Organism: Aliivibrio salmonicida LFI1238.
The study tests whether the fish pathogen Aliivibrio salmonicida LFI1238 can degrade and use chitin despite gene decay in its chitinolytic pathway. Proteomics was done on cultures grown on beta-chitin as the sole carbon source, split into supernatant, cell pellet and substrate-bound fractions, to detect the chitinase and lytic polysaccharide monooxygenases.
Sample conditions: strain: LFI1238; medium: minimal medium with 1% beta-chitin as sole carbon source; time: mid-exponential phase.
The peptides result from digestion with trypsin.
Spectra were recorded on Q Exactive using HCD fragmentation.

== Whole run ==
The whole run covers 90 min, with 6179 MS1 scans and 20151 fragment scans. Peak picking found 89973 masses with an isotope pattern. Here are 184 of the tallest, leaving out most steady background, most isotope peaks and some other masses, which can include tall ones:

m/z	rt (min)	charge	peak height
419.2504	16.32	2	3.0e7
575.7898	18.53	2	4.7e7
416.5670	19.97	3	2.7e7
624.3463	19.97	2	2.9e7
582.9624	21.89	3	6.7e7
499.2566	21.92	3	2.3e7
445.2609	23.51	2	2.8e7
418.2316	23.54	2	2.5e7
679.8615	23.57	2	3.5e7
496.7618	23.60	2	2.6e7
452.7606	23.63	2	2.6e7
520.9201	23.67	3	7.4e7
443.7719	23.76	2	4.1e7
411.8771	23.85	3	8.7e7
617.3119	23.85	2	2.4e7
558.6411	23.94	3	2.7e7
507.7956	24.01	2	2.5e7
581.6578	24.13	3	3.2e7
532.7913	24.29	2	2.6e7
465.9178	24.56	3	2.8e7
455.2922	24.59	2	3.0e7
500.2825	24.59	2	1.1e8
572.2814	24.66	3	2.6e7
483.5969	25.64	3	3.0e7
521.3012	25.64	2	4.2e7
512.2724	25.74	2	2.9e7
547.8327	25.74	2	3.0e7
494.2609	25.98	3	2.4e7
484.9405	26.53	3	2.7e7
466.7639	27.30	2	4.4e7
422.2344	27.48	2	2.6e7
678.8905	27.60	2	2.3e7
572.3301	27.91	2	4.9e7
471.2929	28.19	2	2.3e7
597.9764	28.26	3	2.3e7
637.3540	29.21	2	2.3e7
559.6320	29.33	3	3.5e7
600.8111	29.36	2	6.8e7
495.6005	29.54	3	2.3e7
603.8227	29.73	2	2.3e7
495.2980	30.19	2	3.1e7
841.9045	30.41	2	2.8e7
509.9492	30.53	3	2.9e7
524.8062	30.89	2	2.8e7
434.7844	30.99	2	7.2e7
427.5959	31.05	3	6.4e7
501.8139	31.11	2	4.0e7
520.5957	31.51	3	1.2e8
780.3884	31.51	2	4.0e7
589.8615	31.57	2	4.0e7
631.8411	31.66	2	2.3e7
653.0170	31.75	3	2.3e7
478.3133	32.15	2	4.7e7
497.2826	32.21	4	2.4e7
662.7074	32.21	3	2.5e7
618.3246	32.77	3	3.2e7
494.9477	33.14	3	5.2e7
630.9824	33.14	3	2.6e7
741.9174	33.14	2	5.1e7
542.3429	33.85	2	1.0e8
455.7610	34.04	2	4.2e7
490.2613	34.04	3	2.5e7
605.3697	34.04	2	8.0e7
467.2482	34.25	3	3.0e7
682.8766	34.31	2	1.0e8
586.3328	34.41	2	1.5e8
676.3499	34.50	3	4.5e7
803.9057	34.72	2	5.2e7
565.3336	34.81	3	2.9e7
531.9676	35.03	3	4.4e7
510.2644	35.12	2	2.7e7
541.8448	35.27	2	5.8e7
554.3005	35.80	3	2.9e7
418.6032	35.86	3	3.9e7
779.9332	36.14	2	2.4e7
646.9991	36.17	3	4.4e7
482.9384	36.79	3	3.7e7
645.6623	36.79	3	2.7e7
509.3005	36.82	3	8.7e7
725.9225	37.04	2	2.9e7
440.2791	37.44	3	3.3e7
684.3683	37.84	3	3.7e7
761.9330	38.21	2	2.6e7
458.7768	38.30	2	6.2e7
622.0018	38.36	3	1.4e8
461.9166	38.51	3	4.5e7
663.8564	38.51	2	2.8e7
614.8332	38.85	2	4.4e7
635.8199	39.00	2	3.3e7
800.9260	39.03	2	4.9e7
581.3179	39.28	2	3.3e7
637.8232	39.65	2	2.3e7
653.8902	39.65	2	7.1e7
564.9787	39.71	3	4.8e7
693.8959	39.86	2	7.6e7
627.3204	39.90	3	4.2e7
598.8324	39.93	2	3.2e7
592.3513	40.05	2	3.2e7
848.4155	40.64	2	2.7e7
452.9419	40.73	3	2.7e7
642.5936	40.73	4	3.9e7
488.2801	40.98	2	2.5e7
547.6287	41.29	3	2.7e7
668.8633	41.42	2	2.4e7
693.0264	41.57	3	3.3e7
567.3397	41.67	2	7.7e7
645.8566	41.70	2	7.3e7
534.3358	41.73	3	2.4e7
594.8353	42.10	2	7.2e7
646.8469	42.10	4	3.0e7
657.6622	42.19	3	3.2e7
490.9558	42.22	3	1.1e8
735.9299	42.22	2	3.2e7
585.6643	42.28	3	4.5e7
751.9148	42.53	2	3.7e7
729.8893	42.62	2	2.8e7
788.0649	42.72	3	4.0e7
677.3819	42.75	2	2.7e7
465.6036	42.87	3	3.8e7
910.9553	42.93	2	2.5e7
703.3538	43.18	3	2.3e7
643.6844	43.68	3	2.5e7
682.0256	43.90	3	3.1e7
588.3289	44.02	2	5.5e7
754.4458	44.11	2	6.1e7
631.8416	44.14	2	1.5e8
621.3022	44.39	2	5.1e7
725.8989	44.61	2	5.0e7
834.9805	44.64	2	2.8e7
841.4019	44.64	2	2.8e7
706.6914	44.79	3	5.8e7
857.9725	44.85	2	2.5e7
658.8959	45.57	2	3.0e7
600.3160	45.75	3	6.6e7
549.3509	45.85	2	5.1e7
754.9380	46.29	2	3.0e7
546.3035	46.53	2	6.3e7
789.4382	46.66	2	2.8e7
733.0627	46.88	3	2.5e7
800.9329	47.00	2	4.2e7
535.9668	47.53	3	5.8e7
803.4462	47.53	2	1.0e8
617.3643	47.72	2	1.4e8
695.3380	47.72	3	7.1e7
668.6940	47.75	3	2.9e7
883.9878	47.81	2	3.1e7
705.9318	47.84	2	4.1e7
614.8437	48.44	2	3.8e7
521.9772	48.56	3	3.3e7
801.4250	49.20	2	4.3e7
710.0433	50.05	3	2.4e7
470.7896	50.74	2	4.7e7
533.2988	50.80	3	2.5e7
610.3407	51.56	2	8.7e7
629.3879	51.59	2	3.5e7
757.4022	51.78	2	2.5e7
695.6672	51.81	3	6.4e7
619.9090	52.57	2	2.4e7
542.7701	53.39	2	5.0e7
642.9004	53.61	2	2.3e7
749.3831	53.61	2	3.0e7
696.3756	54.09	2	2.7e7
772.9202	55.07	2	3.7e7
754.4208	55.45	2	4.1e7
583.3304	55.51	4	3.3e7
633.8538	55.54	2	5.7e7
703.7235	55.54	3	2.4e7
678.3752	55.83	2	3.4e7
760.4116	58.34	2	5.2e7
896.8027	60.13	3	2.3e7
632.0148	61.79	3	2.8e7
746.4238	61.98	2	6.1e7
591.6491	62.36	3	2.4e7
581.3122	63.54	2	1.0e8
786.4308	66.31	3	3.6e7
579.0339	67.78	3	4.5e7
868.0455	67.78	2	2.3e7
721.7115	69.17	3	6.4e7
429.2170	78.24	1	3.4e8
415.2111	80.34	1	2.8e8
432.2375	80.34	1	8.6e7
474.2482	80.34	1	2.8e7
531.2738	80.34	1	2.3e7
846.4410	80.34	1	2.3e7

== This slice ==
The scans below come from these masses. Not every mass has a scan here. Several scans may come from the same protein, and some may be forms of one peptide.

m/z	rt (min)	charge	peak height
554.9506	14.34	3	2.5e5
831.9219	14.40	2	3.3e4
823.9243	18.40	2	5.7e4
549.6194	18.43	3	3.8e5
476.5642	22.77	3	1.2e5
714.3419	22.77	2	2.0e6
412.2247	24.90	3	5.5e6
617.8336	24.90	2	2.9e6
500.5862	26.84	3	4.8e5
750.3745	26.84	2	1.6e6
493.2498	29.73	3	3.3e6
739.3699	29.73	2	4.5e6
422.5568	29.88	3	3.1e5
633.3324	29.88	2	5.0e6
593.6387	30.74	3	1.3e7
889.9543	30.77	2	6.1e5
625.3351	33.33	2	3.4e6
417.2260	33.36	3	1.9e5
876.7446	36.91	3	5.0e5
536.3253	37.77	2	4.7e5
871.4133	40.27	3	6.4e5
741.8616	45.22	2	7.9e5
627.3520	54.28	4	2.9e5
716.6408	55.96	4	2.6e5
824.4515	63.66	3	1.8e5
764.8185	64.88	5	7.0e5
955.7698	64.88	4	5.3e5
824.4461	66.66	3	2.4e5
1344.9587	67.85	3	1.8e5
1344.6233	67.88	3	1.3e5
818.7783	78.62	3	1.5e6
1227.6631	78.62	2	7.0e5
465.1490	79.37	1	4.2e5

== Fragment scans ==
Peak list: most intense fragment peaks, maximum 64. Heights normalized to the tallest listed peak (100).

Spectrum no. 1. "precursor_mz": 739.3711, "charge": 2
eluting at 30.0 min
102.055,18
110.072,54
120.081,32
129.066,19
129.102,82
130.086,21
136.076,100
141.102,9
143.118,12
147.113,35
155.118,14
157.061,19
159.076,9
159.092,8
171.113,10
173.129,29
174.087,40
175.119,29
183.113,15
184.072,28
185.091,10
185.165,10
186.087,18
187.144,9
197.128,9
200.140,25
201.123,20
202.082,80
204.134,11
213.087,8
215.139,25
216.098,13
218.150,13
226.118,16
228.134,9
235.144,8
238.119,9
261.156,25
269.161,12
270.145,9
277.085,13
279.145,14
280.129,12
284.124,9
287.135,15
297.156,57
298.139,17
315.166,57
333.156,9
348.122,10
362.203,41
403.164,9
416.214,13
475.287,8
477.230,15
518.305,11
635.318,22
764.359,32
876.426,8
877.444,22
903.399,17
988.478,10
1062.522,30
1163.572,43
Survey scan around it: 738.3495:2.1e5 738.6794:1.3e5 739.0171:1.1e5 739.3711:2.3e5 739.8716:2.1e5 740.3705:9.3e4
Possible peptides:
#1 NSITGQIEC[+57.0215]LTNK, confident
Ion assignments:
147.113 → y1
261.156 → y2
362.203 → y3
475.287 → y4
635.318 → y5
764.359 → y6
877.444 → y7
1062.522 → y9
1163.572 → y10
202.082 → b2
315.166 → b3
416.214 → b4
129.102 → y1-H2O
130.086 → y1-NH3
988.478 → y8-NH3
184.072 → b2-H2O
297.156 → b3-H2O
298.139 → b3-NH3
174.087 → a2
159.076 → internal-TG
173.129 → internal-SI-CO
183.113 → internal-SI-H2O
186.087 → internal-GQ
187.144 → internal-IT-CO
197.128 → internal-IT-H2O
201.123 → internal-SI
215.139 → internal-IT
216.098 → internal-TN
287.135 → internal-TGQ
403.164 → internal-IEC[+57.0215]
102.055 → imm(E)

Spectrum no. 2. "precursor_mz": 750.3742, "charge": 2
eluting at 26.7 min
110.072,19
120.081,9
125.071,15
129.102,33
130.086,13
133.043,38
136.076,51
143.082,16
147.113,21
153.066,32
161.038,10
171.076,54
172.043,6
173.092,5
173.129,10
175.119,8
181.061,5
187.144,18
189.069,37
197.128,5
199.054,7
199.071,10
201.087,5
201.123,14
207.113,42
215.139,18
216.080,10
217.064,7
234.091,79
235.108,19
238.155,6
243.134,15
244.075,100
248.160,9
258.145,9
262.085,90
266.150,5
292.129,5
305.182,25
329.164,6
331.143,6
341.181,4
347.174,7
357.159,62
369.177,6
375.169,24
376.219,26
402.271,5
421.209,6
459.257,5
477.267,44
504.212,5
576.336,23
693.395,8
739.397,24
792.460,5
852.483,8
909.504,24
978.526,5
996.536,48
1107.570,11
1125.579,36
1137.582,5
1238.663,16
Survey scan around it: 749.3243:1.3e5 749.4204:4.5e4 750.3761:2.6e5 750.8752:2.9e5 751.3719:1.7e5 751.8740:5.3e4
Possible peptides:
#1 C[+57.0215]TIESGLYVTAGTK, confident
Ion assignments:
147.113 → y1
248.160 → y2
305.182 → y3
376.219 → y4
477.267 → y5
576.336 → y6
739.397 → y7
852.483 → y8
909.504 → y9
996.536 → y10
1125.579 → y11
1238.663 → y12
262.085 → b2
375.169 → b3
504.212 → b4
129.102 → y1-H2O
130.086 → y1-NH3
459.257 → y5-H2O
978.526 → y10-H2O
1107.570 → y11-H2O
244.075 → b2-H2O
357.159 → b3-H2O
133.043 → a1
234.091 → a2
347.174 → a3
173.092 → internal-TA
173.129 → internal-VT-CO
187.144 → internal-TI-CO
197.128 → internal-TI-H2O
201.123 → internal-VT
215.139 → internal-TI
243.134 → internal-IE
258.145 → internal-SGL
421.209 → internal-SGLY
136.076 → imm(Y)

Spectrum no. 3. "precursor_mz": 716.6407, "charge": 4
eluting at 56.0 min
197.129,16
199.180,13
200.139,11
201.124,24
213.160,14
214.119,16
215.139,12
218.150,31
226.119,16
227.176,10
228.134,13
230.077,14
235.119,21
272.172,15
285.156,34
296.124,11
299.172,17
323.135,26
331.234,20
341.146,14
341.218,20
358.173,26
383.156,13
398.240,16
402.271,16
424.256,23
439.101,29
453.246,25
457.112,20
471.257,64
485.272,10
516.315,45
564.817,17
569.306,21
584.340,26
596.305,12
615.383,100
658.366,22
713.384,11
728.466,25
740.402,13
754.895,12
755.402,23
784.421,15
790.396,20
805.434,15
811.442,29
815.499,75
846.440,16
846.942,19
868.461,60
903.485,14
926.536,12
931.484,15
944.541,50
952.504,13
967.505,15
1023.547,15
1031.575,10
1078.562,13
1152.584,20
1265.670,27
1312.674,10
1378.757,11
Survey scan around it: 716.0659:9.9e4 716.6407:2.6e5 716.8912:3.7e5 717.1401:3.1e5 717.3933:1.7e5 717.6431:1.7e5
Possible peptides:
#1 DNKIIEAFFPHPVLNPSESLVNAIAK, confident
Ion assignments:
218.150 → y2
331.234 → y3
402.271 → y4
516.315 → y5
615.383 → y6
728.466 → y7
815.499 → y8
944.541 → y9
1031.575 → y10
564.817 → y11++
230.077 → b2
358.173 → b3
471.257 → b4
584.340 → b5
713.384 → b6
784.421 → b7
931.484 → b8
1078.562 → b9
1312.674 → b11
754.895 → b13++
811.442 → b14++
868.461 → b15++
200.139 → y2-H2O
201.124 → y2-NH3
926.536 → y9-H2O
341.146 → b3-NH3
453.246 → b4-H2O
197.129 → internal-PV
199.180 → internal-II-CO
213.160 → internal-VL
214.119 → internal-VN
227.176 → internal-II
228.134 → internal-LN
235.119 → internal-PH
285.156 → internal-VNA
299.172 → internal-NAI
398.240 → internal-LVNA
424.256 → internal-PVLN
658.366 → internal-PHPVLN

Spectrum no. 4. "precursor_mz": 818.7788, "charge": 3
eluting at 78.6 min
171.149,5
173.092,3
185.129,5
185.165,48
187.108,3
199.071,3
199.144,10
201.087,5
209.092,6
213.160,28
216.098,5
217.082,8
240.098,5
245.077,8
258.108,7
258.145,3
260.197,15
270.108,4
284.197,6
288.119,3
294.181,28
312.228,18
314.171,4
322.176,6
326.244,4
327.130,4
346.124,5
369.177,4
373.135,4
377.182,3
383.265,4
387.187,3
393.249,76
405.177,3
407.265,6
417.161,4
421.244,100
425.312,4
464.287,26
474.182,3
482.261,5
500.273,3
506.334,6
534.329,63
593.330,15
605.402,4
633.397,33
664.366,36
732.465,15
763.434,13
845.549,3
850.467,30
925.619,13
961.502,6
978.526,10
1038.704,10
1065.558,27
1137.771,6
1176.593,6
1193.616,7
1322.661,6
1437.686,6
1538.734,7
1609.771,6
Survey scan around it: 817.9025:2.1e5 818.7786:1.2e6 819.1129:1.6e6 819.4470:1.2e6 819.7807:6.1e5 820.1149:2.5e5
Possible peptides:
#1 [-17.0265]-QPLVLVVLATDEQSQSVAEGFLK, confident
Ion assignments:
260.197 → y2
407.265 → y3
464.287 → y4
593.330 → y5
664.366 → y6
763.434 → y7
850.467 → y8
978.526 → y9
1065.558 → y10
1193.616 → y11
1322.661 → y12
1437.686 → y13
1538.734 → y14
1609.771 → y15
209.092 → b2
322.176 → b3
421.244 → b4
534.329 → b5
633.397 → b6
732.465 → b7
845.549 → b8
961.502 → y9-NH3
1176.593 → y11-NH3
294.181 → a3
393.249 → a4
506.334 → a5
605.402 → a6
171.149 → internal-VV-CO
173.092 → internal-AT
185.129 → internal-LA
185.165 → internal-LV-CO
187.108 → internal-SV
199.071 → internal-TD-H2O
199.144 → internal-VV
201.087 → internal-AE
213.160 → internal-LV
216.098 → internal-QS
217.082 → internal-TD
240.098 → internal-EQ-H2O
245.077 → internal-DE
258.108 → internal-EQ
258.145 → internal-SVA
270.108 → internal-ATD-H2O
284.197 → internal-VLA
288.119 → internal-ATD
312.228 → internal-VLV
326.244 → internal-LVL
346.124 → internal-TDE
373.135 → internal-DEQ
383.265 → internal-VVLA
387.187 → internal-SVAE
405.177 → internal-AEGF
417.161 → internal-ATDE
425.312 → internal-LVLV
474.182 → internal-TDEQ

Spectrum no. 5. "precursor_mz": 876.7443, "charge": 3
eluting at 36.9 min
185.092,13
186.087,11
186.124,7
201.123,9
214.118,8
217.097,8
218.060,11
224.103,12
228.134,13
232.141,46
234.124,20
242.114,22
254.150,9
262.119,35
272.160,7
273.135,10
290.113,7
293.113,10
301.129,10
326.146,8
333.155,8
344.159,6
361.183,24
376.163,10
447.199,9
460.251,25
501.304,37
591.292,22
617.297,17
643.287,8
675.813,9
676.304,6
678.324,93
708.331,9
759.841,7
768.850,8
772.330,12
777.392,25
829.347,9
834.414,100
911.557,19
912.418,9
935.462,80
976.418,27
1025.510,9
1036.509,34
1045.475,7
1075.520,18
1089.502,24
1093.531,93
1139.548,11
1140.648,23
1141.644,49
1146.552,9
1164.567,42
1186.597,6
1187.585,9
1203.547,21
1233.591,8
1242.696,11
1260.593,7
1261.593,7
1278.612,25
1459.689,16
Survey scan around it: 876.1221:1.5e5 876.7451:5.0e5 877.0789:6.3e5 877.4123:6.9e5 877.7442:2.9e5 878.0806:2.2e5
Possible peptides:
#1 GTTVM[+15.9949]HEGFINFNAGTTGVSMVEGR, confident
Ion assignments:
232.141 → y2
361.183 → y3
460.251 → y4
591.292 → y5
678.324 → y6
777.392 → y7
834.414 → y8
935.462 → y9
1036.509 → y10
1093.531 → y11
1164.567 → y12
1278.612 → y13
643.287 → b6
772.330 → b7
829.347 → b8
976.418 → b9
1089.502 → b10
1203.547 → b11
675.813 → b12++
344.159 → y3-NH3
1075.520 → y11-H2O
1146.552 → y12-H2O
1260.593 → y13-H2O
1261.593 → y13-NH3
242.114 → b3-H2O
708.331 → b7-CH4SO
912.418 → b9-CH4SO
1025.510 → b10-CH4SO
1139.548 → b11-CH4SO
759.841 → b14-NH3++
186.087 → internal-NA
201.123 → internal-TV
228.134 → internal-IN
234.124 → internal-NF-CO
262.119 → internal-NF
333.155 → internal-FNA
376.163 → internal-NFN
447.199 → internal-NFNA

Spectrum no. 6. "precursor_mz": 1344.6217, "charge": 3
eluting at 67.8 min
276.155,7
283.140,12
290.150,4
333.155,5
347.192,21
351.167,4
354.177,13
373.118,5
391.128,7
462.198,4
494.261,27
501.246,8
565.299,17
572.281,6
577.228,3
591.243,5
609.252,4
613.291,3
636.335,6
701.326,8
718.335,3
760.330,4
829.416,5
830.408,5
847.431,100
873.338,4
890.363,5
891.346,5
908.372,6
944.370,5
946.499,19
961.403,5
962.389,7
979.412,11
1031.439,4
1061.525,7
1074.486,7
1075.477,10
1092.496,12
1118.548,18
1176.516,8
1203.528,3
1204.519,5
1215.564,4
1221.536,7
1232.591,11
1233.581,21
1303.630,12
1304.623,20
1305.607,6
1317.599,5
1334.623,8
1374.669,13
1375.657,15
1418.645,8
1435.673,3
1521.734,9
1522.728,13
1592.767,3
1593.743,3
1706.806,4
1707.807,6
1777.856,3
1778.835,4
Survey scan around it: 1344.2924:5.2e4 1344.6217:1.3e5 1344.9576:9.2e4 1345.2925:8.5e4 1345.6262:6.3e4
Possible peptides:
#1 ASGYTEGNQAIEITSEVC[+57.0215]TELAN[+0.9840]AFAANGDVPNAAFAEK, possible
#2 ASGYTEGNQAIEITSEVC[+57.0215]TELANAFAAN[+0.9840]GDVPNAAFAEK, unlikely
#3 ASGYTEGNQAIEITSEVC[+57.0215]TELANAFAANGDVPNAAFAEK isolated at M+1, unlikely
Ion assignments under the best match:
276.155 → y2
347.192 → y3
494.261 → y4
565.299 → y5
636.335 → y6
847.431 → y8
946.499 → y9
1061.525 → y10
1118.548 → y11
1232.591 → y12
1303.630 → y13
1374.669 → y14
1521.734 → y15
1592.767 → y16
1707.807 → y17
1778.835 → y18
609.252 → b6
908.372 → b9
979.412 → b10
1092.496 → b11
1221.536 → b12
1334.623 → b13
1435.673 → b14
829.416 → y8-H2O
830.408 → y8-NH3
1215.564 → y12-NH3
462.198 → b5-H2O
591.243 → b6-H2O
890.363 → b9-H2O
891.346 → b9-NH3
961.403 → b10-H2O
962.389 → b10-NH3
1074.486 → b11-H2O
1075.477 → b11-NH3
1203.528 → b12-H2O
1204.519 → b12-NH3
1317.599 → b13-NH3
1418.645 → b14-NH3
283.140 → internal-PNA
290.150 → internal-AFA
354.177 → internal-PNAA
373.118 → internal-C[+57.0215]TE-H2O
391.128 → internal-C[+57.0215]TE
501.246 → internal-PNAAF
572.281 → internal-PNAAFA
1522.728 → y15 13C

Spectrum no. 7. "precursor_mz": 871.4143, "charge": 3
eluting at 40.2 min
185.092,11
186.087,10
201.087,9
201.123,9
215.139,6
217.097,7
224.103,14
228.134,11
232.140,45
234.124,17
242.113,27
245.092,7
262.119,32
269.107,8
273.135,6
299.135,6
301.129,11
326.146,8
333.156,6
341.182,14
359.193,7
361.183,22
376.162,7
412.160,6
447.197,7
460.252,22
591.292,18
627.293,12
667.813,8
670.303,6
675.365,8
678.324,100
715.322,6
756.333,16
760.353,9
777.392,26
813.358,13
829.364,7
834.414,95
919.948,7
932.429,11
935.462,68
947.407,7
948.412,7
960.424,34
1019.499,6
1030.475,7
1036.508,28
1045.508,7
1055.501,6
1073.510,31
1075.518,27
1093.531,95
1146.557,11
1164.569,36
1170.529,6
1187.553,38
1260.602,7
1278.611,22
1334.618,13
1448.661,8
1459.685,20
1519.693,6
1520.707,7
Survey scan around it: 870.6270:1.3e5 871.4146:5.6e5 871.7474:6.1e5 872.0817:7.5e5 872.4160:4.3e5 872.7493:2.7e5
Against scan 5, this peptide measures about 15.99 Da lighter. The peaks in common include scan 5's y6, y7, y8, y9, y10, y11, y12 and y13. Moved by the same mass: that scan's b6 to 627.293, b7 to 756.333, b8 to 813.358, b9 to 960.424, b10 to 1073.510.
Possible peptides:
#1 GTTVMHEGFINFNAGTTGVSMVEGR, confident
Ion assignments:
232.140 → y2
361.183 → y3
460.252 → y4
591.292 → y5
678.324 → y6
777.392 → y7
834.414 → y8
935.462 → y9
1036.508 → y10
1093.531 → y11
1164.569 → y12
1278.611 → y13
359.193 → b4
627.293 → b6
756.333 → b7
813.358 → b8
960.424 → b9
1073.510 → b10
1187.553 → b11
1334.618 → b12
667.813 → b12++
1448.661 → b13
1519.693 → b14
760.353 → b14++
1075.518 → y11-H2O
1146.557 → y12-H2O
1260.602 → y13-H2O
919.948 → y18-H2O++
242.113 → b3-H2O
341.182 → b4-H2O
1055.501 → b10-H2O
1170.529 → b11-NH3
932.429 → a9
1045.508 → a10
186.087 → internal-NA
201.123 → internal-TV
228.134 → internal-IN
234.124 → internal-NF-CO
262.119 → internal-NF
269.107 → internal-MH
333.156 → internal-FNA
376.162 → internal-NFN
447.197 → internal-NFNA
1520.707 → b14 13C

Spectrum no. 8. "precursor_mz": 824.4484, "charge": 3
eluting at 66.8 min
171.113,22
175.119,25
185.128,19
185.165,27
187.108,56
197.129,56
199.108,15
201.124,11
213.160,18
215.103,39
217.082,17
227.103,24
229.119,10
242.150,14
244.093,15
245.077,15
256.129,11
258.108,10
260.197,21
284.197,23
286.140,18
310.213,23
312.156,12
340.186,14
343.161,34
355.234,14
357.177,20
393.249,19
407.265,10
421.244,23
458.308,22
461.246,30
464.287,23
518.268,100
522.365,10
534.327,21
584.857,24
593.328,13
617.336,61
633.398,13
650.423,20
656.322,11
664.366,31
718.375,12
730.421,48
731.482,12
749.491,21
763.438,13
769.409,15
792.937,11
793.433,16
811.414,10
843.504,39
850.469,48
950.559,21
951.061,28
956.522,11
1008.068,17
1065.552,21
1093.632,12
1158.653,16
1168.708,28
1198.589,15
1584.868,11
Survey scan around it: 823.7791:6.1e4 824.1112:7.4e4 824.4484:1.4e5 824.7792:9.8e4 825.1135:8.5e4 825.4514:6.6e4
Against scan 4, this peptide measures about 17.01 Da heavier. The peaks in common include that scan's y2, y3, y4, y5, y6, y7, y8 and y10. Moved by the same mass: that scan's b7 to 749.491.
Possible peptides:
#1 QPLVLVVLATDEQSQSVAEGFLK, probable
Ion assignments:
260.197 → y2
407.265 → y3
464.287 → y4
593.328 → y5
664.366 → y6
763.438 → y7
850.469 → y8
1065.552 → y10
650.423 → b6
749.491 → b7
421.244 → b4-NH3
534.327 → b5-NH3
633.398 → b6-NH3
731.482 → b7-H2O
258.108 → internal-AEG
284.197 → internal-VLA
310.213 → internal-PLV
357.177 → internal-VAEG
522.365 → internal-PLVLV

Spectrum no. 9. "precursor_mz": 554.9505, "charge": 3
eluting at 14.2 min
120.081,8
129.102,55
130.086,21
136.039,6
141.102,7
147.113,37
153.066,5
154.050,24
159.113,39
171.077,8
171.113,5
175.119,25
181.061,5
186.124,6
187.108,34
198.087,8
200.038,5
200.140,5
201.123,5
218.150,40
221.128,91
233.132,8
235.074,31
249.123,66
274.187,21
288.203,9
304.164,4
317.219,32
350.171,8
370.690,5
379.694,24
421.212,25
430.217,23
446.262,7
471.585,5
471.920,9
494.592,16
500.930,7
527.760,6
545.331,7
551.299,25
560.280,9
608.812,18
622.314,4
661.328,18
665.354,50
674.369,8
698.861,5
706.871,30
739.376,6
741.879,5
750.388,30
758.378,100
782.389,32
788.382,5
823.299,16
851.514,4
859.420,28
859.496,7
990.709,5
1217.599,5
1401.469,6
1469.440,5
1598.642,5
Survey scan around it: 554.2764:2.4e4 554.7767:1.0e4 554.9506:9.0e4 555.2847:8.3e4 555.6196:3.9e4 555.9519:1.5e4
Possible peptides:
#1 VSM[+15.9949]LDNQGKEVEVAK, confident
Ion assignments:
147.113 → y1
218.150 → y2
317.219 → y3
159.113 → y3++
446.262 → y4
545.331 → y5
674.369 → y6
859.496 → y8
551.299 → y10++
608.812 → y11++
665.354 → y12++
782.389 → y14++
187.108 → b2
129.102 → y1-H2O
130.086 → y1-NH3
200.140 → y2-H2O
201.123 → y2-NH3
750.388 → y14-CH4SO++

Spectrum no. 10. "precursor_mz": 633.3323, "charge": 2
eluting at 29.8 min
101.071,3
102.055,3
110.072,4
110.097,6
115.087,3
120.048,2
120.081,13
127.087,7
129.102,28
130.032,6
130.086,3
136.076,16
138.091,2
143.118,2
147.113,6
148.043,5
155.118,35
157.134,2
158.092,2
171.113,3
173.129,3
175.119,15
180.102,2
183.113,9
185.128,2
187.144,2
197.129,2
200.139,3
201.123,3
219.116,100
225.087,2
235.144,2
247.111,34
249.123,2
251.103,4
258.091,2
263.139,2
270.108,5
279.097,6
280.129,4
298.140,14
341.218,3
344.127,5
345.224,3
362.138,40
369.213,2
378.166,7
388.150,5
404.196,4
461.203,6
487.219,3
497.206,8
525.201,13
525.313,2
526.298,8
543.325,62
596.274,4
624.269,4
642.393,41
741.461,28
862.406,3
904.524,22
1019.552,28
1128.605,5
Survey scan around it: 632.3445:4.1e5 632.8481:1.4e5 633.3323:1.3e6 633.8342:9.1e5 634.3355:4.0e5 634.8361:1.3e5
Possible peptides:
#1 M[+15.9949]VDYVVPTGIR, confident
Ion assignments:
175.119 → y1
345.224 → y3
543.325 → y5
642.393 → y6
741.461 → y7
904.524 → y8
1019.552 → y9
247.111 → b2
362.138 → b3
525.201 → b4
624.269 → b5
158.092 → y1-NH3
525.313 → y5-H2O
526.298 → y5-NH3
183.113 → b2-CH4SO
298.140 → b3-CH4SO
344.127 → b3-H2O
461.203 → b4-CH4SO
120.048 → a1
219.116 → a2
497.206 → a4
596.274 → a5
143.118 → internal-GI-CO
171.113 → internal-GI
197.129 → internal-VP
235.144 → internal-YV-CO
251.103 → internal-DY-CO
263.139 → internal-YV
279.097 → internal-DY
369.213 → internal-PTGI
378.166 → internal-VDY
136.076 → imm(Y)

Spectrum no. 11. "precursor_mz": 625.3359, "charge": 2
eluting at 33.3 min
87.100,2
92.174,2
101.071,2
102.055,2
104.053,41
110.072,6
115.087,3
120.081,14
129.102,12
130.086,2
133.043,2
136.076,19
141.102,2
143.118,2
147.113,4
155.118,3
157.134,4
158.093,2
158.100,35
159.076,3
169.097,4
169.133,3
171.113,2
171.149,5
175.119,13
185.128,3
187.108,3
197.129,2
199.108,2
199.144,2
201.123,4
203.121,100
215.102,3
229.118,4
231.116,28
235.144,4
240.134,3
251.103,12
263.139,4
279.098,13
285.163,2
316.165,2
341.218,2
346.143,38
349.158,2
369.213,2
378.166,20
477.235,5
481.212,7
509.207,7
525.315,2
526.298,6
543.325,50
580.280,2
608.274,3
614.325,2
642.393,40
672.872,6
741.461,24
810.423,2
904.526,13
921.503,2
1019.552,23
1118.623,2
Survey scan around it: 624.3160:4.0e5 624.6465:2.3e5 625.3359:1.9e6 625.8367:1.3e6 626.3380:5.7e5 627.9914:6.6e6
Relative to scan 10, this peptide measures about 15.99 Da lighter. Shared peaks include scan 10's y1, y5, y6, y7, y8 and y9. Shifted by that mass: that scan's b2 to 231.116, b3 to 346.143, b4 to 509.207, b5 to 608.274.
Possible peptides:
#1 MVDYVVPTGIR, confident
Ion assignments:
175.119 → y1
543.325 → y5
642.393 → y6
741.461 → y7
904.526 → y8
1019.552 → y9
1118.623 → y10
231.116 → b2
346.143 → b3
509.207 → b4
608.274 → b5
158.093 → y1-NH3
525.315 → y5-H2O
526.298 → y5-NH3
203.121 → a2
481.212 → a4
580.280 → a5
143.118 → internal-GI-CO
159.076 → internal-TG
169.133 → internal-VP-CO
171.113 → internal-GI
171.149 → internal-VV-CO
187.108 → internal-VD-CO
197.129 → internal-VP
199.108 → internal-PT
199.144 → internal-VV
215.102 → internal-VD
235.144 → internal-YV-CO
251.103 → internal-DY-CO
263.139 → internal-YV
279.098 → internal-DY
369.213 → internal-PTGI
378.166 → internal-VDY
477.235 → internal-VDYV
104.053 → imm(M)
136.076 → imm(Y)

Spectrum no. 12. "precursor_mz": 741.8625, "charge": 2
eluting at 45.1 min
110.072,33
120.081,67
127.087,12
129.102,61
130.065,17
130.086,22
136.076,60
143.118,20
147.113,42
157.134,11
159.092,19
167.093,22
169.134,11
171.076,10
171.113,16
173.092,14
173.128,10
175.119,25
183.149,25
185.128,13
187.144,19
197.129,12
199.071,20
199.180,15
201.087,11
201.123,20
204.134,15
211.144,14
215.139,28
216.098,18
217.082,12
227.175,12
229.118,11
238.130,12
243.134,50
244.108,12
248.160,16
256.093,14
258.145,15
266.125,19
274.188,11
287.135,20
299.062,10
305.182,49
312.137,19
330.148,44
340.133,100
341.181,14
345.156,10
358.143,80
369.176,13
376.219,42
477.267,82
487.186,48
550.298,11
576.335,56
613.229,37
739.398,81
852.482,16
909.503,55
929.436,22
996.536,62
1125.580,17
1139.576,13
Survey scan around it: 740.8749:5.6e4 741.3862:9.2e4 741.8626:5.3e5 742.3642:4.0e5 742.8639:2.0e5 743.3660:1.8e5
Compared with scan 2, this peptide measures about 17.02 Da lighter. The peaks in common include scan 2's y4, y5, y6, y7, y8, y9, y10 and y11. Moved by the same mass: scan 2's b3 to 358.143, b4 to 487.186.
Possible peptides:
#1 C[+39.9949]TIESGLYVTAGTK, likely
Ion assignments:
147.113 → y1
248.160 → y2
305.182 → y3
376.219 → y4
477.267 → y5
576.335 → y6
739.398 → y7
852.482 → y8
909.503 → y9
996.536 → y10
1125.580 → y11
358.143 → b3
487.186 → b4
129.102 → y1-H2O
130.086 → y1-NH3
340.133 → b3-H2O
613.229 → b6-H2O
330.148 → a3
143.118 → internal-GL-CO
171.113 → internal-GL
173.092 → internal-TA
173.128 → internal-VT-CO
187.144 → internal-TI-CO
197.129 → internal-TI-H2O
199.071 → internal-ES-H2O
201.123 → internal-VT
215.139 → internal-TI
217.082 → internal-ES
243.134 → internal-IE
258.145 → internal-SGL
136.076 → imm(Y)

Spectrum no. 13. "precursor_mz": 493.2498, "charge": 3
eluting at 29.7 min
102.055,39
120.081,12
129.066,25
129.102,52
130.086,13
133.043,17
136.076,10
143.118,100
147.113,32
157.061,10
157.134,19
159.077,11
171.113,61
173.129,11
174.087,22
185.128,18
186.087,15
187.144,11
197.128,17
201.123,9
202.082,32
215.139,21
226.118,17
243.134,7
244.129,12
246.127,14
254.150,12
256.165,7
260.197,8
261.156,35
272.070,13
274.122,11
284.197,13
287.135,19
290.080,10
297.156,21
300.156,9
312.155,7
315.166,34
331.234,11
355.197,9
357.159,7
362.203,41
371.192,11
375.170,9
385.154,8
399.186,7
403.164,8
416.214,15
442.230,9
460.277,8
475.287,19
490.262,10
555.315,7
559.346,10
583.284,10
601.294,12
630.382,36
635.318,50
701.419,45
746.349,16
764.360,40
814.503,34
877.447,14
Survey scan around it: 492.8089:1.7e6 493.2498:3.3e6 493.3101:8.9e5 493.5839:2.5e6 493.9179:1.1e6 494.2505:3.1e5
The same neutral mass as scan 1, in a different charge state and at about the same time. Shared peaks include that scan's b4, y1, y2, y3, y4, y5, y6 and y7.
Possible peptides:
#1 NSITGQIEC[+57.0215]LTNK, confident
Ion assignments:
147.113 → y1
261.156 → y2
362.203 → y3
475.287 → y4
635.318 → y5
764.360 → y6
877.447 → y7
202.082 → b2
315.166 → b3
416.214 → b4
601.294 → b6
129.102 → y1-H2O
130.086 → y1-NH3
244.129 → y2-NH3
746.349 → y6-H2O
297.156 → b3-H2O
399.186 → b4-NH3
583.284 → b6-H2O
174.087 → a2
287.135 → internal-TGQ
357.159 → internal-C[+57.0215]LT-H2O
371.192 → internal-QIE
375.170 → internal-C[+57.0215]LT
385.154 → internal-IEC[+57.0215]-H2O
403.164 → internal-IEC[+57.0215]
102.055 → imm(E)
133.043 → imm(C(cam))
Likely co-fragmented peptide: AVIAAVEALK, 2+, precursor 492.81. Ions: b2 171.113, y2 260.197, b3 284.197, y3 331.234, y4 460.277, y5 559.346, y6 630.382, y7 701.419, y8 814.503

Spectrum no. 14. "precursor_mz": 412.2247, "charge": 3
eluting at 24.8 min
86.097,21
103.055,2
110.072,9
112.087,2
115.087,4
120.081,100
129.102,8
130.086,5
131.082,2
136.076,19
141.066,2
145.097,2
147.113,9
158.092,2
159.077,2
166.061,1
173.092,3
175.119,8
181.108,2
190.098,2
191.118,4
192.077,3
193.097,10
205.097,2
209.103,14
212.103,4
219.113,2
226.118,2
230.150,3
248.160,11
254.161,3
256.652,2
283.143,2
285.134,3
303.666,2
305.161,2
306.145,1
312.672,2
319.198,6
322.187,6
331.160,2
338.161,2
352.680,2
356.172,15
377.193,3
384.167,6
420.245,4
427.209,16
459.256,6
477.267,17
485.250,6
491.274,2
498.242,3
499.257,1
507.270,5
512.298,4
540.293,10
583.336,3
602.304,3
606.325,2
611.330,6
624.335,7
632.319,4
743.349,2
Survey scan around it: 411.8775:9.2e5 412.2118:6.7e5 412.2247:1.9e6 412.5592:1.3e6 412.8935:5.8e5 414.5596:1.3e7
Possible peptides:
#1 AHFALAFGTATK, confident
Ion assignments:
147.113 → y1
248.160 → y2
319.198 → y3
420.245 → y4
477.267 → y5
624.335 → y6
312.672 → y6++
209.103 → b2
356.172 → b3
427.209 → b4
540.293 → b5
611.330 → b6
129.102 → y1-H2O
130.086 → y1-NH3
230.150 → y2-H2O
459.256 → y5-H2O
606.325 → y6-H2O
303.666 → y6-H2O++
338.161 → b3-H2O
485.250 → b10-H2O++
181.108 → a2
512.298 → a5
583.336 → a6
131.082 → internal-GT-CO
141.066 → internal-GT-H2O
145.097 → internal-TA-CO
159.077 → internal-GT
173.092 → internal-TA
191.118 → internal-FA-CO
205.097 → internal-FG
219.113 → internal-FA
285.134 → internal-HF
306.145 → internal-FGT
331.160 → internal-GTAT
86.097 → imm(L/I)
110.072 → imm(H)
120.081 → imm(F)

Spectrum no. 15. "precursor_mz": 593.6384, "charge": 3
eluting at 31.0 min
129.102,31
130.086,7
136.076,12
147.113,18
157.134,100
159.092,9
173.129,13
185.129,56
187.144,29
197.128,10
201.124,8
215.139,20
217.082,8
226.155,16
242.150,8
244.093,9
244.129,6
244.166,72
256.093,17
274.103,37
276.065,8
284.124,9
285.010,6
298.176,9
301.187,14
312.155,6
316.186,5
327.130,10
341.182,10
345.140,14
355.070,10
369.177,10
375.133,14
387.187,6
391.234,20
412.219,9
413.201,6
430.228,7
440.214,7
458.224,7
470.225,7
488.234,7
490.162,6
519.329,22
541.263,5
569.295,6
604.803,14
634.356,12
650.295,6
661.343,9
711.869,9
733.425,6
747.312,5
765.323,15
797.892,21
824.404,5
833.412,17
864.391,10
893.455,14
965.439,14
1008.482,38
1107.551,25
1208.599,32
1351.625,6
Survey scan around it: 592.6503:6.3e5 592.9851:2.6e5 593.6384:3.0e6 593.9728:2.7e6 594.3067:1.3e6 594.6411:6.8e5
Possible peptides:
#1 LAGDTLTVDC[+57.0215]VDKFPK, confident
Ion assignments:
147.113 → y1
244.166 → y2
391.234 → y3
519.329 → y4
634.356 → y5
733.425 → y6
893.455 → y7
1008.482 → y8
1107.551 → y9
1208.599 → y10
604.803 → y10++
661.343 → y11++
711.869 → y12++
797.892 → y14++
833.412 → y15++
185.129 → b2
242.150 → b3
458.224 → b5
129.102 → y1-H2O
130.086 → y1-NH3
226.155 → y2-H2O
824.404 → y15-H2O++
440.214 → b5-H2O
157.134 → a2
430.228 → a5
173.129 → internal-TV-CO
187.144 → internal-TL-CO
197.128 → internal-TL-H2O
201.124 → internal-TV
215.139 → internal-TL
217.082 → internal-DT
244.093 → internal-AGD
244.129 → internal-DK
256.093 → internal-GDT-H2O
274.103 → internal-GDT
276.065 → internal-DC[+57.0215]
298.176 → internal-TLT-H2O
316.186 → internal-TLT
345.140 → internal-AGDT
375.133 → internal-VDC[+57.0215]
387.187 → internal-GDTL
490.162 → internal-DC[+57.0215]VD

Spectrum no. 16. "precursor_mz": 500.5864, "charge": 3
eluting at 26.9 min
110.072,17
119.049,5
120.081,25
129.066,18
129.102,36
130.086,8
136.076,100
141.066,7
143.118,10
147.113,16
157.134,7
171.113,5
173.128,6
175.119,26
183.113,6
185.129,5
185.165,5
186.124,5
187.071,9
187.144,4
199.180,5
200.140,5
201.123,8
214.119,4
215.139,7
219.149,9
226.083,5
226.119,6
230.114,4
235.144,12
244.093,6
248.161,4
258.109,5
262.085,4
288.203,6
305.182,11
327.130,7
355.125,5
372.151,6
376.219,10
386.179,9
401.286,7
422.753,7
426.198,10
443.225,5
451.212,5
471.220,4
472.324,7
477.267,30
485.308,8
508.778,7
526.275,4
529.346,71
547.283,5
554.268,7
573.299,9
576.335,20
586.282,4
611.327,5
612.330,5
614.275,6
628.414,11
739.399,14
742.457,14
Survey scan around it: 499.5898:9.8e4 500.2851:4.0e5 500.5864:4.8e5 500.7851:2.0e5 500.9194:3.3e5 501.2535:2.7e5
The same neutral mass as scan 2, at another charge and at about the same time. The peaks in common include that scan's b2, y1, y2, y3, y4, y5, y6 and y7.
Possible peptides:
#1 C[+57.0215]TIESGLYVTAGTK, confident
Ion assignments:
147.113 → y1
248.161 → y2
305.182 → y3
376.219 → y4
477.267 → y5
576.335 → y6
739.399 → y7
262.085 → b2
129.102 → y1-H2O
130.086 → y1-NH3
611.327 → y12-NH3++
230.114 → internal-TAG
136.076 → imm(Y)

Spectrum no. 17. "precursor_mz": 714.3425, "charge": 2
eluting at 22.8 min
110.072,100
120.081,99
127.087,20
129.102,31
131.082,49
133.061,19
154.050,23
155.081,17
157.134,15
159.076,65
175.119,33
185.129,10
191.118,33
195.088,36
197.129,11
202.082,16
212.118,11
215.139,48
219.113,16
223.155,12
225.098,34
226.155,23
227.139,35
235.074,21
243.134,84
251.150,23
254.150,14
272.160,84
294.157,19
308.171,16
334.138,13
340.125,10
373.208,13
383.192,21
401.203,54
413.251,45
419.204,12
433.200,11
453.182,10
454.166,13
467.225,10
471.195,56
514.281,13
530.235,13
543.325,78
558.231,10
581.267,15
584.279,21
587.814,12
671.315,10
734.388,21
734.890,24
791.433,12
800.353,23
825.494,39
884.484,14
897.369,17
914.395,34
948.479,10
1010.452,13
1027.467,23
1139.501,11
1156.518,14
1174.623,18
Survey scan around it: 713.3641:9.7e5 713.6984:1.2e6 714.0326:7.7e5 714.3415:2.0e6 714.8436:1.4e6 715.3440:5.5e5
Possible peptides:
#1 SAIELNSELHSNN, confident
Ion assignments:
133.061 → y1
334.138 → y3
471.195 → y4
584.279 → y5
800.353 → y7
914.395 → y8
1156.518 → y10
159.076 → b2
272.160 → b3
401.203 → b4
453.182 → y4-H2O
454.166 → y4-NH3
897.369 → y8-NH3
1010.452 → y9-NH3
1139.501 → y10-NH3
254.150 → b3-H2O
383.192 → b4-H2O
131.082 → a2
373.208 → a4
467.225 → internal-SELH
110.072 → imm(H)
Likely co-fragmented peptide: FADSHLGHVFSDGPKPTGLR, 3+, precursor 713.36. Ions: y1 175.119, b2 219.113, y5 543.325, b5 558.231, b6 671.315, y8 825.494, y11 1174.623

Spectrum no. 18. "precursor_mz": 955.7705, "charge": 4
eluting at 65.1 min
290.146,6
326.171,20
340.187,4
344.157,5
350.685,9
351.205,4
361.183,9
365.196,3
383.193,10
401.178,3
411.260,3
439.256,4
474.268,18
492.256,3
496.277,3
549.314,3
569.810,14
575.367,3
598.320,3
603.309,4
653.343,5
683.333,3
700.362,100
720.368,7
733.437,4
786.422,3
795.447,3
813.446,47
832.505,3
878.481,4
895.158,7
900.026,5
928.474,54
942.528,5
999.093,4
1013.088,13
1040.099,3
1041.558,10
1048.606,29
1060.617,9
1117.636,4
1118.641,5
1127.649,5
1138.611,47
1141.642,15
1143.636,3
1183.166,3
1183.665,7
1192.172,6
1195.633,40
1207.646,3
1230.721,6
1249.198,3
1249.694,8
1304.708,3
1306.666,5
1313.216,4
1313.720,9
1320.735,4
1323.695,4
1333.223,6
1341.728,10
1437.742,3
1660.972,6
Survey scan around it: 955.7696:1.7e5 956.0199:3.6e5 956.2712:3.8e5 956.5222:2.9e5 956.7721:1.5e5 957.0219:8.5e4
Possible peptides:
#1 LVKPHGTVLDGIFGLLHNIAWTNQGPIDLPELADR, confident
Ion assignments:
290.146 → y2
361.183 → y3
474.268 → y4
603.309 → y5
700.362 → y6
350.685 → y6++
813.446 → y7
928.474 → y8
1041.558 → y9
1138.611 → y10
569.810 → y10++
1195.633 → y11
598.320 → y11++
1323.695 → y12
1437.742 → y13
575.367 → b5
733.437 → b7
832.505 → b8
1060.617 → b10
1117.636 → b11
1230.721 → b12
1660.972 → b16
1013.088 → b19++
1048.606 → b20++
1141.642 → b21++
1192.172 → b22++
1249.198 → b23++
1313.216 → b24++
1341.728 → b25++
344.157 → y3-NH3
683.333 → y6-NH3
1306.666 → y12-NH3
653.343 → y12-H2O++
1040.099 → b20-NH3++
1183.166 → b22-H2O++
1183.665 → b22-NH3++
1304.708 → b24-NH3++
1333.223 → b25-NH3++
326.171 → internal-PID
340.187 → internal-LPE
365.196 → internal-LHN
383.193 → internal-GPID
401.178 → internal-TNQG
439.256 → internal-PIDL
492.256 → internal-PHGTV
1249.694 → b23++ 13C
1313.720 → b24++ 13C

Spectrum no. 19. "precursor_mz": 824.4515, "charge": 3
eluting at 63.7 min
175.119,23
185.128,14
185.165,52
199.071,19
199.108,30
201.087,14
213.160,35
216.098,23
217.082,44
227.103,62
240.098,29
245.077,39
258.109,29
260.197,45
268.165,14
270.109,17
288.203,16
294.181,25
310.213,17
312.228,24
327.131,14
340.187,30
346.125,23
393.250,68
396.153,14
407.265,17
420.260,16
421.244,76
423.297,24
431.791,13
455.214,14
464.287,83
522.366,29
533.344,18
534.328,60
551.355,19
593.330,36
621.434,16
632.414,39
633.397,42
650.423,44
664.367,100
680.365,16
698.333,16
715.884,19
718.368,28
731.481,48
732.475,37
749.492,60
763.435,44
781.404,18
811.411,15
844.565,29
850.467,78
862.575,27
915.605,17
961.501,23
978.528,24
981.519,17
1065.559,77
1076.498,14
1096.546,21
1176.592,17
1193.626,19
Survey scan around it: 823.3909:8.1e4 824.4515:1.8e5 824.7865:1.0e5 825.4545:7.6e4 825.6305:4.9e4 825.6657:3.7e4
The same precursor as scan 8, but 3 min earlier. Shared peaks include scan 8's y2, y3, y4, y5, y6, y7, y8 and y10.
Possible peptides:
#1 QPLVLVVLATDEQSQSVAEGFLK, confident
Ion assignments:
260.197 → y2
407.265 → y3
464.287 → y4
593.330 → y5
664.367 → y6
763.435 → y7
850.467 → y8
978.528 → y9
1065.559 → y10
1193.626 → y11
551.355 → b5
650.423 → b6
749.492 → b7
862.575 → b8
961.501 → y9-NH3
1176.592 → y11-NH3
420.260 → b4-H2O
421.244 → b4-NH3
533.344 → b5-H2O
534.328 → b5-NH3
632.414 → b6-H2O
633.397 → b6-NH3
731.481 → b7-H2O
844.565 → b8-H2O
915.605 → b9-H2O
185.128 → internal-LA
185.165 → internal-LV-CO
199.071 → internal-TD-H2O
201.087 → internal-AE
213.160 → internal-LV
216.098 → internal-QS
217.082 → internal-TD
240.098 → internal-EQ-H2O
245.077 → internal-DE
258.109 → internal-EQ
310.213 → internal-PLV
312.228 → internal-VLV
346.125 → internal-TDE
423.297 → internal-PLVL
522.366 → internal-PLVLV
621.434 → internal-PLVLVV

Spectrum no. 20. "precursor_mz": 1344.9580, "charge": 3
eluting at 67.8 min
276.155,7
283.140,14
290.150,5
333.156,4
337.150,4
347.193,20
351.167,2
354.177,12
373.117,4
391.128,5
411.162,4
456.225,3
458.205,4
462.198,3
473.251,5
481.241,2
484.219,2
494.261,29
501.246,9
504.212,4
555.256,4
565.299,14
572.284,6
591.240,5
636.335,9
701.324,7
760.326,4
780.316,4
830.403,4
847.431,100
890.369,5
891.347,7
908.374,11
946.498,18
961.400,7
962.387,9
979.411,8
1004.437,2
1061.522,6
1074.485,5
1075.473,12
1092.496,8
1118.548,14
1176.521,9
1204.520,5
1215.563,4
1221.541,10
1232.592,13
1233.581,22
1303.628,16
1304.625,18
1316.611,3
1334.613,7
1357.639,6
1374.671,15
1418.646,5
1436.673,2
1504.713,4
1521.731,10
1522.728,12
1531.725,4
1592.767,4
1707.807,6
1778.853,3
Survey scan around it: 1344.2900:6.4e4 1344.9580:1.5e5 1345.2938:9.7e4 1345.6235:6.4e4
Possible peptides:
#1 ASGYTEGNQAIEITSEVC[+57.0215]TELAN[+0.9840]AFAANGDVPNAAFAEK isolated at M+1, likely
#2 ASGYTEGNQAIEITSEVC[+57.0215]TELANAFAANGDVPNAAFAEK isolated at M+2, unlikely
Either deamidation, or the instrument picked a heavier isotope.
Ion assignments under the best match:
276.155 → y2
347.193 → y3
494.261 → y4
565.299 → y5
636.335 → y6
847.431 → y8
946.498 → y9
1061.522 → y10
1118.548 → y11
1232.592 → y12
1303.628 → y13
1374.671 → y14
1521.731 → y15
1592.767 → y16
1707.807 → y17
780.316 → b8
908.374 → b9
979.411 → b10
1092.496 → b11
1221.541 → b12
1334.613 → b13
830.403 → y8-NH3
1215.563 → y12-NH3
1357.639 → y14-NH3
462.198 → b5-H2O
591.240 → b6-H2O
890.369 → b9-H2O
891.347 → b9-NH3
961.400 → b10-H2O
962.387 → b10-NH3
1074.485 → b11-H2O
1075.473 → b11-NH3
1204.520 → b12-NH3
1316.611 → b13-H2O
1418.646 → b14-NH3
283.140 → internal-PNA
290.150 → internal-AFA
354.177 → internal-PNAA
373.117 → internal-C[+57.0215]TE-H2O
391.128 → internal-C[+57.0215]TE
501.246 → internal-PNAAF
504.212 → internal-C[+57.0215]TEL
572.284 → internal-PNAAFA
1304.625 → y13 13C
1522.728 → y15 13C

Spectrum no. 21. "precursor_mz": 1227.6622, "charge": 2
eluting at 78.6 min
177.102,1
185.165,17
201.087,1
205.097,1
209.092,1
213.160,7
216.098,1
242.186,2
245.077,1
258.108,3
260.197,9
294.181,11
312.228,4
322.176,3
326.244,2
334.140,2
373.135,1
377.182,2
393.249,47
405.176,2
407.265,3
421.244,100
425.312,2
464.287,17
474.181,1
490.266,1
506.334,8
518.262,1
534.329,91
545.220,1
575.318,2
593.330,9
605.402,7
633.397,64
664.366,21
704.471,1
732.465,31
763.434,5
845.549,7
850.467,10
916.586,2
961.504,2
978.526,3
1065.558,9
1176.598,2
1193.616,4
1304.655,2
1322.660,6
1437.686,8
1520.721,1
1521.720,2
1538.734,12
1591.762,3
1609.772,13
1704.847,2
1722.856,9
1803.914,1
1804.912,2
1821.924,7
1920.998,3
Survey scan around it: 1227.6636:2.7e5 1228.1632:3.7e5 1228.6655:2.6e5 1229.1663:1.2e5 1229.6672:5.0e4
Same neutral mass as scan 4, in a different charge state and at about the same time. Recurring here: scan 4's y8, y9, y10, y11, y12, y13, y14 and y15.
Possible peptides:
#1 [-17.0265]-QPLVLVVLATDEQSQSVAEGFLK, confident
Ion assignments:
260.197 → y2
407.265 → y3
464.287 → y4
593.330 → y5
664.366 → y6
763.434 → y7
850.467 → y8
978.526 → y9
1065.558 → y10
1193.616 → y11
1322.660 → y12
1437.686 → y13
1538.734 → y14
1609.772 → y15
1722.856 → y16
1821.924 → y17
1920.998 → y18
209.092 → b2
322.176 → b3
421.244 → b4
534.329 → b5
633.397 → b6
732.465 → b7
845.549 → b8
916.586 → b9
242.186 → y2-H2O
575.318 → y5-H2O
961.504 → y9-NH3
1176.598 → y11-NH3
1304.655 → y12-H2O
1520.721 → y14-H2O
1521.720 → y14-NH3
1591.762 → y15-H2O
1704.847 → y16-H2O
1803.914 → y17-H2O
1804.912 → y17-NH3
294.181 → a3
393.249 → a4
506.334 → a5
605.402 → a6
704.471 → a7
177.102 → internal-GF-CO
185.165 → internal-LV-CO
201.087 → internal-AE
205.097 → internal-GF
213.160 → internal-LV
216.098 → internal-QS
245.077 → internal-DE
258.108 → internal-EQ
312.228 → internal-VLV
326.244 → internal-LVL
334.140 → internal-EGF
373.135 → internal-DEQ
405.176 → internal-AEGF
425.312 → internal-LVLV
474.181 → internal-TDEQ

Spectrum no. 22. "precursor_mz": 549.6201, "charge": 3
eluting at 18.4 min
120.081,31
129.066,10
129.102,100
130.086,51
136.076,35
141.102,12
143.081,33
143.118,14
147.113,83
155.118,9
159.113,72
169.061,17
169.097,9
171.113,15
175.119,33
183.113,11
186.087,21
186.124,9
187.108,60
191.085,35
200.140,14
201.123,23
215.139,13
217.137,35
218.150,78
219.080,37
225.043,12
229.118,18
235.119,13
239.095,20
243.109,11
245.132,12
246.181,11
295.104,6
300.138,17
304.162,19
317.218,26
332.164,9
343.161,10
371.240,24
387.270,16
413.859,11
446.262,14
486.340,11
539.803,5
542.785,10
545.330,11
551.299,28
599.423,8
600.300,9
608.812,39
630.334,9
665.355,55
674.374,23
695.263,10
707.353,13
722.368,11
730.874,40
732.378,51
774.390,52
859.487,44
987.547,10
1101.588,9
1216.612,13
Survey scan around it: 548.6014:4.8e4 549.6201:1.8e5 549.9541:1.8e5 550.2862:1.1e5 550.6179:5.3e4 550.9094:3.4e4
Relative to scan 9, this peptide measures about 15.99 Da lighter. Recurring here: that scan's y3++, y4, y5, y6, y8, y10++, y11++ and y12++. Moved by the same mass, divided by the ion's charge: that scan's y14++ to 774.390.
Possible peptides:
#1 VSMLDNQGKEVEVAK, confident
Ion assignments:
147.113 → y1
218.150 → y2
317.218 → y3
159.113 → y3++
446.262 → y4
545.330 → y5
674.374 → y6
859.487 → y8
987.547 → y9
1101.588 → y10
551.299 → y10++
1216.612 → y11
608.812 → y11++
665.355 → y12++
730.874 → y13++
774.390 → y14++
187.108 → b2
129.102 → y1-H2O
130.086 → y1-NH3
200.140 → y2-H2O
201.123 → y2-NH3
542.785 → y10-NH3++
600.300 → y11-NH3++
722.368 → y13-NH3++
169.097 → b2-H2O
300.138 → b3-H2O
143.118 → internal-VA-CO
171.113 → internal-VA
186.087 → internal-QG
186.124 → internal-GK
191.085 → internal-SM-CO
217.137 → internal-ML-CO
219.080 → internal-SM
229.118 → internal-LD
243.109 → internal-NQ
245.132 → internal-ML
332.164 → internal-SML
343.161 → internal-LDN

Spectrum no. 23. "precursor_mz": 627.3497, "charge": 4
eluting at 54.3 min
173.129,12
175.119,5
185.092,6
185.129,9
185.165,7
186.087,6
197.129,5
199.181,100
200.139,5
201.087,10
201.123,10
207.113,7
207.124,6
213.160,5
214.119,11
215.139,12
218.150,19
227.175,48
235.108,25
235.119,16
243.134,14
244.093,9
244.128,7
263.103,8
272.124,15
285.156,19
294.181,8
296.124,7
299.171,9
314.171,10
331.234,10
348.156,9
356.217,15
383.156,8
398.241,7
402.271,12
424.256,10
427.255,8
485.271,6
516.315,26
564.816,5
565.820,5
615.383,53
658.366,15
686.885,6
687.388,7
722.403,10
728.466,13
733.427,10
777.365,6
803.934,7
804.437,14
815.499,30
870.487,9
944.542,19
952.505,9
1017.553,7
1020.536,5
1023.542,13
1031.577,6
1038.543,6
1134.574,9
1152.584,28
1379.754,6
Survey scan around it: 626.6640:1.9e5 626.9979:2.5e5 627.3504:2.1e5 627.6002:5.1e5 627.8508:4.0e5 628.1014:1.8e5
Against scan 3, the neutral mass is about 357.16 Da lighter. Shared peaks include that scan's y4, y5, y6, y7, y8, y9, y10 and y11++. Moved by the same mass: scan 3's b5 to 227.175 (b2 here), b6 to 356.217 (b3 here), b7 to 427.255 (b4 here).
Possible peptides:
#1 IIEAFFPHPVLNPSESLVNAIAK, confident
Ion assignments:
218.150 → y2
331.234 → y3
402.271 → y4
516.315 → y5
615.383 → y6
728.466 → y7
815.499 → y8
944.542 → y9
1031.577 → y10
564.816 → y11++
227.175 → b2
356.217 → b3
427.255 → b4
200.139 → y2-H2O
201.123 → y2-NH3
199.181 → a2
185.092 → internal-PS
185.129 → internal-AI
185.165 → internal-VL-CO
186.087 → internal-NA
197.129 → internal-PV
201.087 → internal-EA
207.124 → internal-PH-CO
213.160 → internal-VL
214.119 → internal-VN
215.139 → internal-IE-CO
235.119 → internal-PH
243.134 → internal-IE
285.156 → internal-VNA
299.171 → internal-NAI
314.171 → internal-IEA
348.156 → internal-EAF
398.241 → internal-LVNA
424.256 → internal-PVLN
658.366 → internal-PHPVLN
Likely co-fragmented peptide: DGVYALELFHGPTLAFK, 3+, precursor 626.67. Ions: b3 272.124, y2 294.181, y7 733.427, y8 870.487, y9 1017.553

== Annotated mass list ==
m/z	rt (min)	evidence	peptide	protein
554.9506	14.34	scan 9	VSM[+15.9949]LDNQGKEVEVAK	dapD
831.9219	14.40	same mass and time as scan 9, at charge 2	VSM[+15.9949]LDNQGKEVEVAK	dapD
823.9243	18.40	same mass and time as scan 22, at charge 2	VSMLDNQGKEVEVAK	dapD
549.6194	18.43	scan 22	VSMLDNQGKEVEVAK	dapD
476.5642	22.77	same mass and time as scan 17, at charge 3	SAIELNSELHSNN	dapD
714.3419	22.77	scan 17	SAIELNSELHSNN	dapD
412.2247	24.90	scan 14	AHFALAFGTATK	dapD
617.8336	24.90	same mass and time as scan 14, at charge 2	AHFALAFGTATK	dapD
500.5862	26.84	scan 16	C[+57.0215]TIESGLYVTAGTK	dapD
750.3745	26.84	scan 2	C[+57.0215]TIESGLYVTAGTK	dapD
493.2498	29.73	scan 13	NSITGQIEC[+57.0215]LTNK	dapD
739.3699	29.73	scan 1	NSITGQIEC[+57.0215]LTNK	dapD
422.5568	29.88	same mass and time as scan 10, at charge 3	M[+15.9949]VDYVVPTGIR	dapD
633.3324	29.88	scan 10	M[+15.9949]VDYVVPTGIR	dapD
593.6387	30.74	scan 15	LAGDTLTVDC[+57.0215]VDKFPK	dapD
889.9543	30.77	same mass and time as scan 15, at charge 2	LAGDTLTVDC[+57.0215]VDKFPK	dapD
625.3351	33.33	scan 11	MVDYVVPTGIR	dapD
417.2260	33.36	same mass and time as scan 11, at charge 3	MVDYVVPTGIR	dapD
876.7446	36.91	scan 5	GTTVM[+15.9949]HEGFINFNAGTTGVSMVEGR	dapD
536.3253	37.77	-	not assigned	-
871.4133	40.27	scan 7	GTTVMHEGFINFNAGTTGVSMVEGR	dapD
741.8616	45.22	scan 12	C[+39.9949]TIESGLYVTAGTK (uncertain)	dapD, if the peptide is right
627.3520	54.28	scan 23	IIEAFFPHPVLNPSESLVNAIAK	dapD
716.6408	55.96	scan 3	DNKIIEAFFPHPVLNPSESLVNAIAK	dapD
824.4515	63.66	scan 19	QPLVLVVLATDEQSQSVAEGFLK	dapD
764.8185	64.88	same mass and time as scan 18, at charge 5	LVKPHGTVLDGIFGLLHNIAWTNQGPIDLPELADR	dapD
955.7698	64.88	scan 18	LVKPHGTVLDGIFGLLHNIAWTNQGPIDLPELADR	dapD
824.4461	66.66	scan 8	QPLVLVVLATDEQSQSVAEGFLK	dapD
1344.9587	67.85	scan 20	ASGYTEGNQAIEITSEVC[+57.0215]TELAN[+0.9840]AFAANGDVPNAAFAEK isolated at M+1 (uncertain)	dapD
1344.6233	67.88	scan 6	ASGYTEGNQAIEITSEVC[+57.0215]TELAN[+0.9840]AFAANGDVPNAAFAEK (uncertain)	dapD, if the peptide is right
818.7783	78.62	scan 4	[-17.0265]-QPLVLVVLATDEQSQSVAEGFLK	dapD
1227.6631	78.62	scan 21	[-17.0265]-QPLVLVVLATDEQSQSVAEGFLK	dapD
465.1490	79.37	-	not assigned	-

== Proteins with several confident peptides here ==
- Scans 1, 2, 3, 4, 5, 7, 8, 9, 10, 11, 13, 14, 15, 16, 17, 18, 19, 20, 21, 22 and 23: 13 peptides of 2,3,4,5-tetrahydropyridine-2,6-dicarboxylate N-succinyltransferase (dapD, B6EGE4). These scans cover residues 9-20, 23-87, 93-115, 123-157, 163-189, 205-229, 282-310 and 325-350 of its 350 residues. Scans 6 and 12 may belong here too.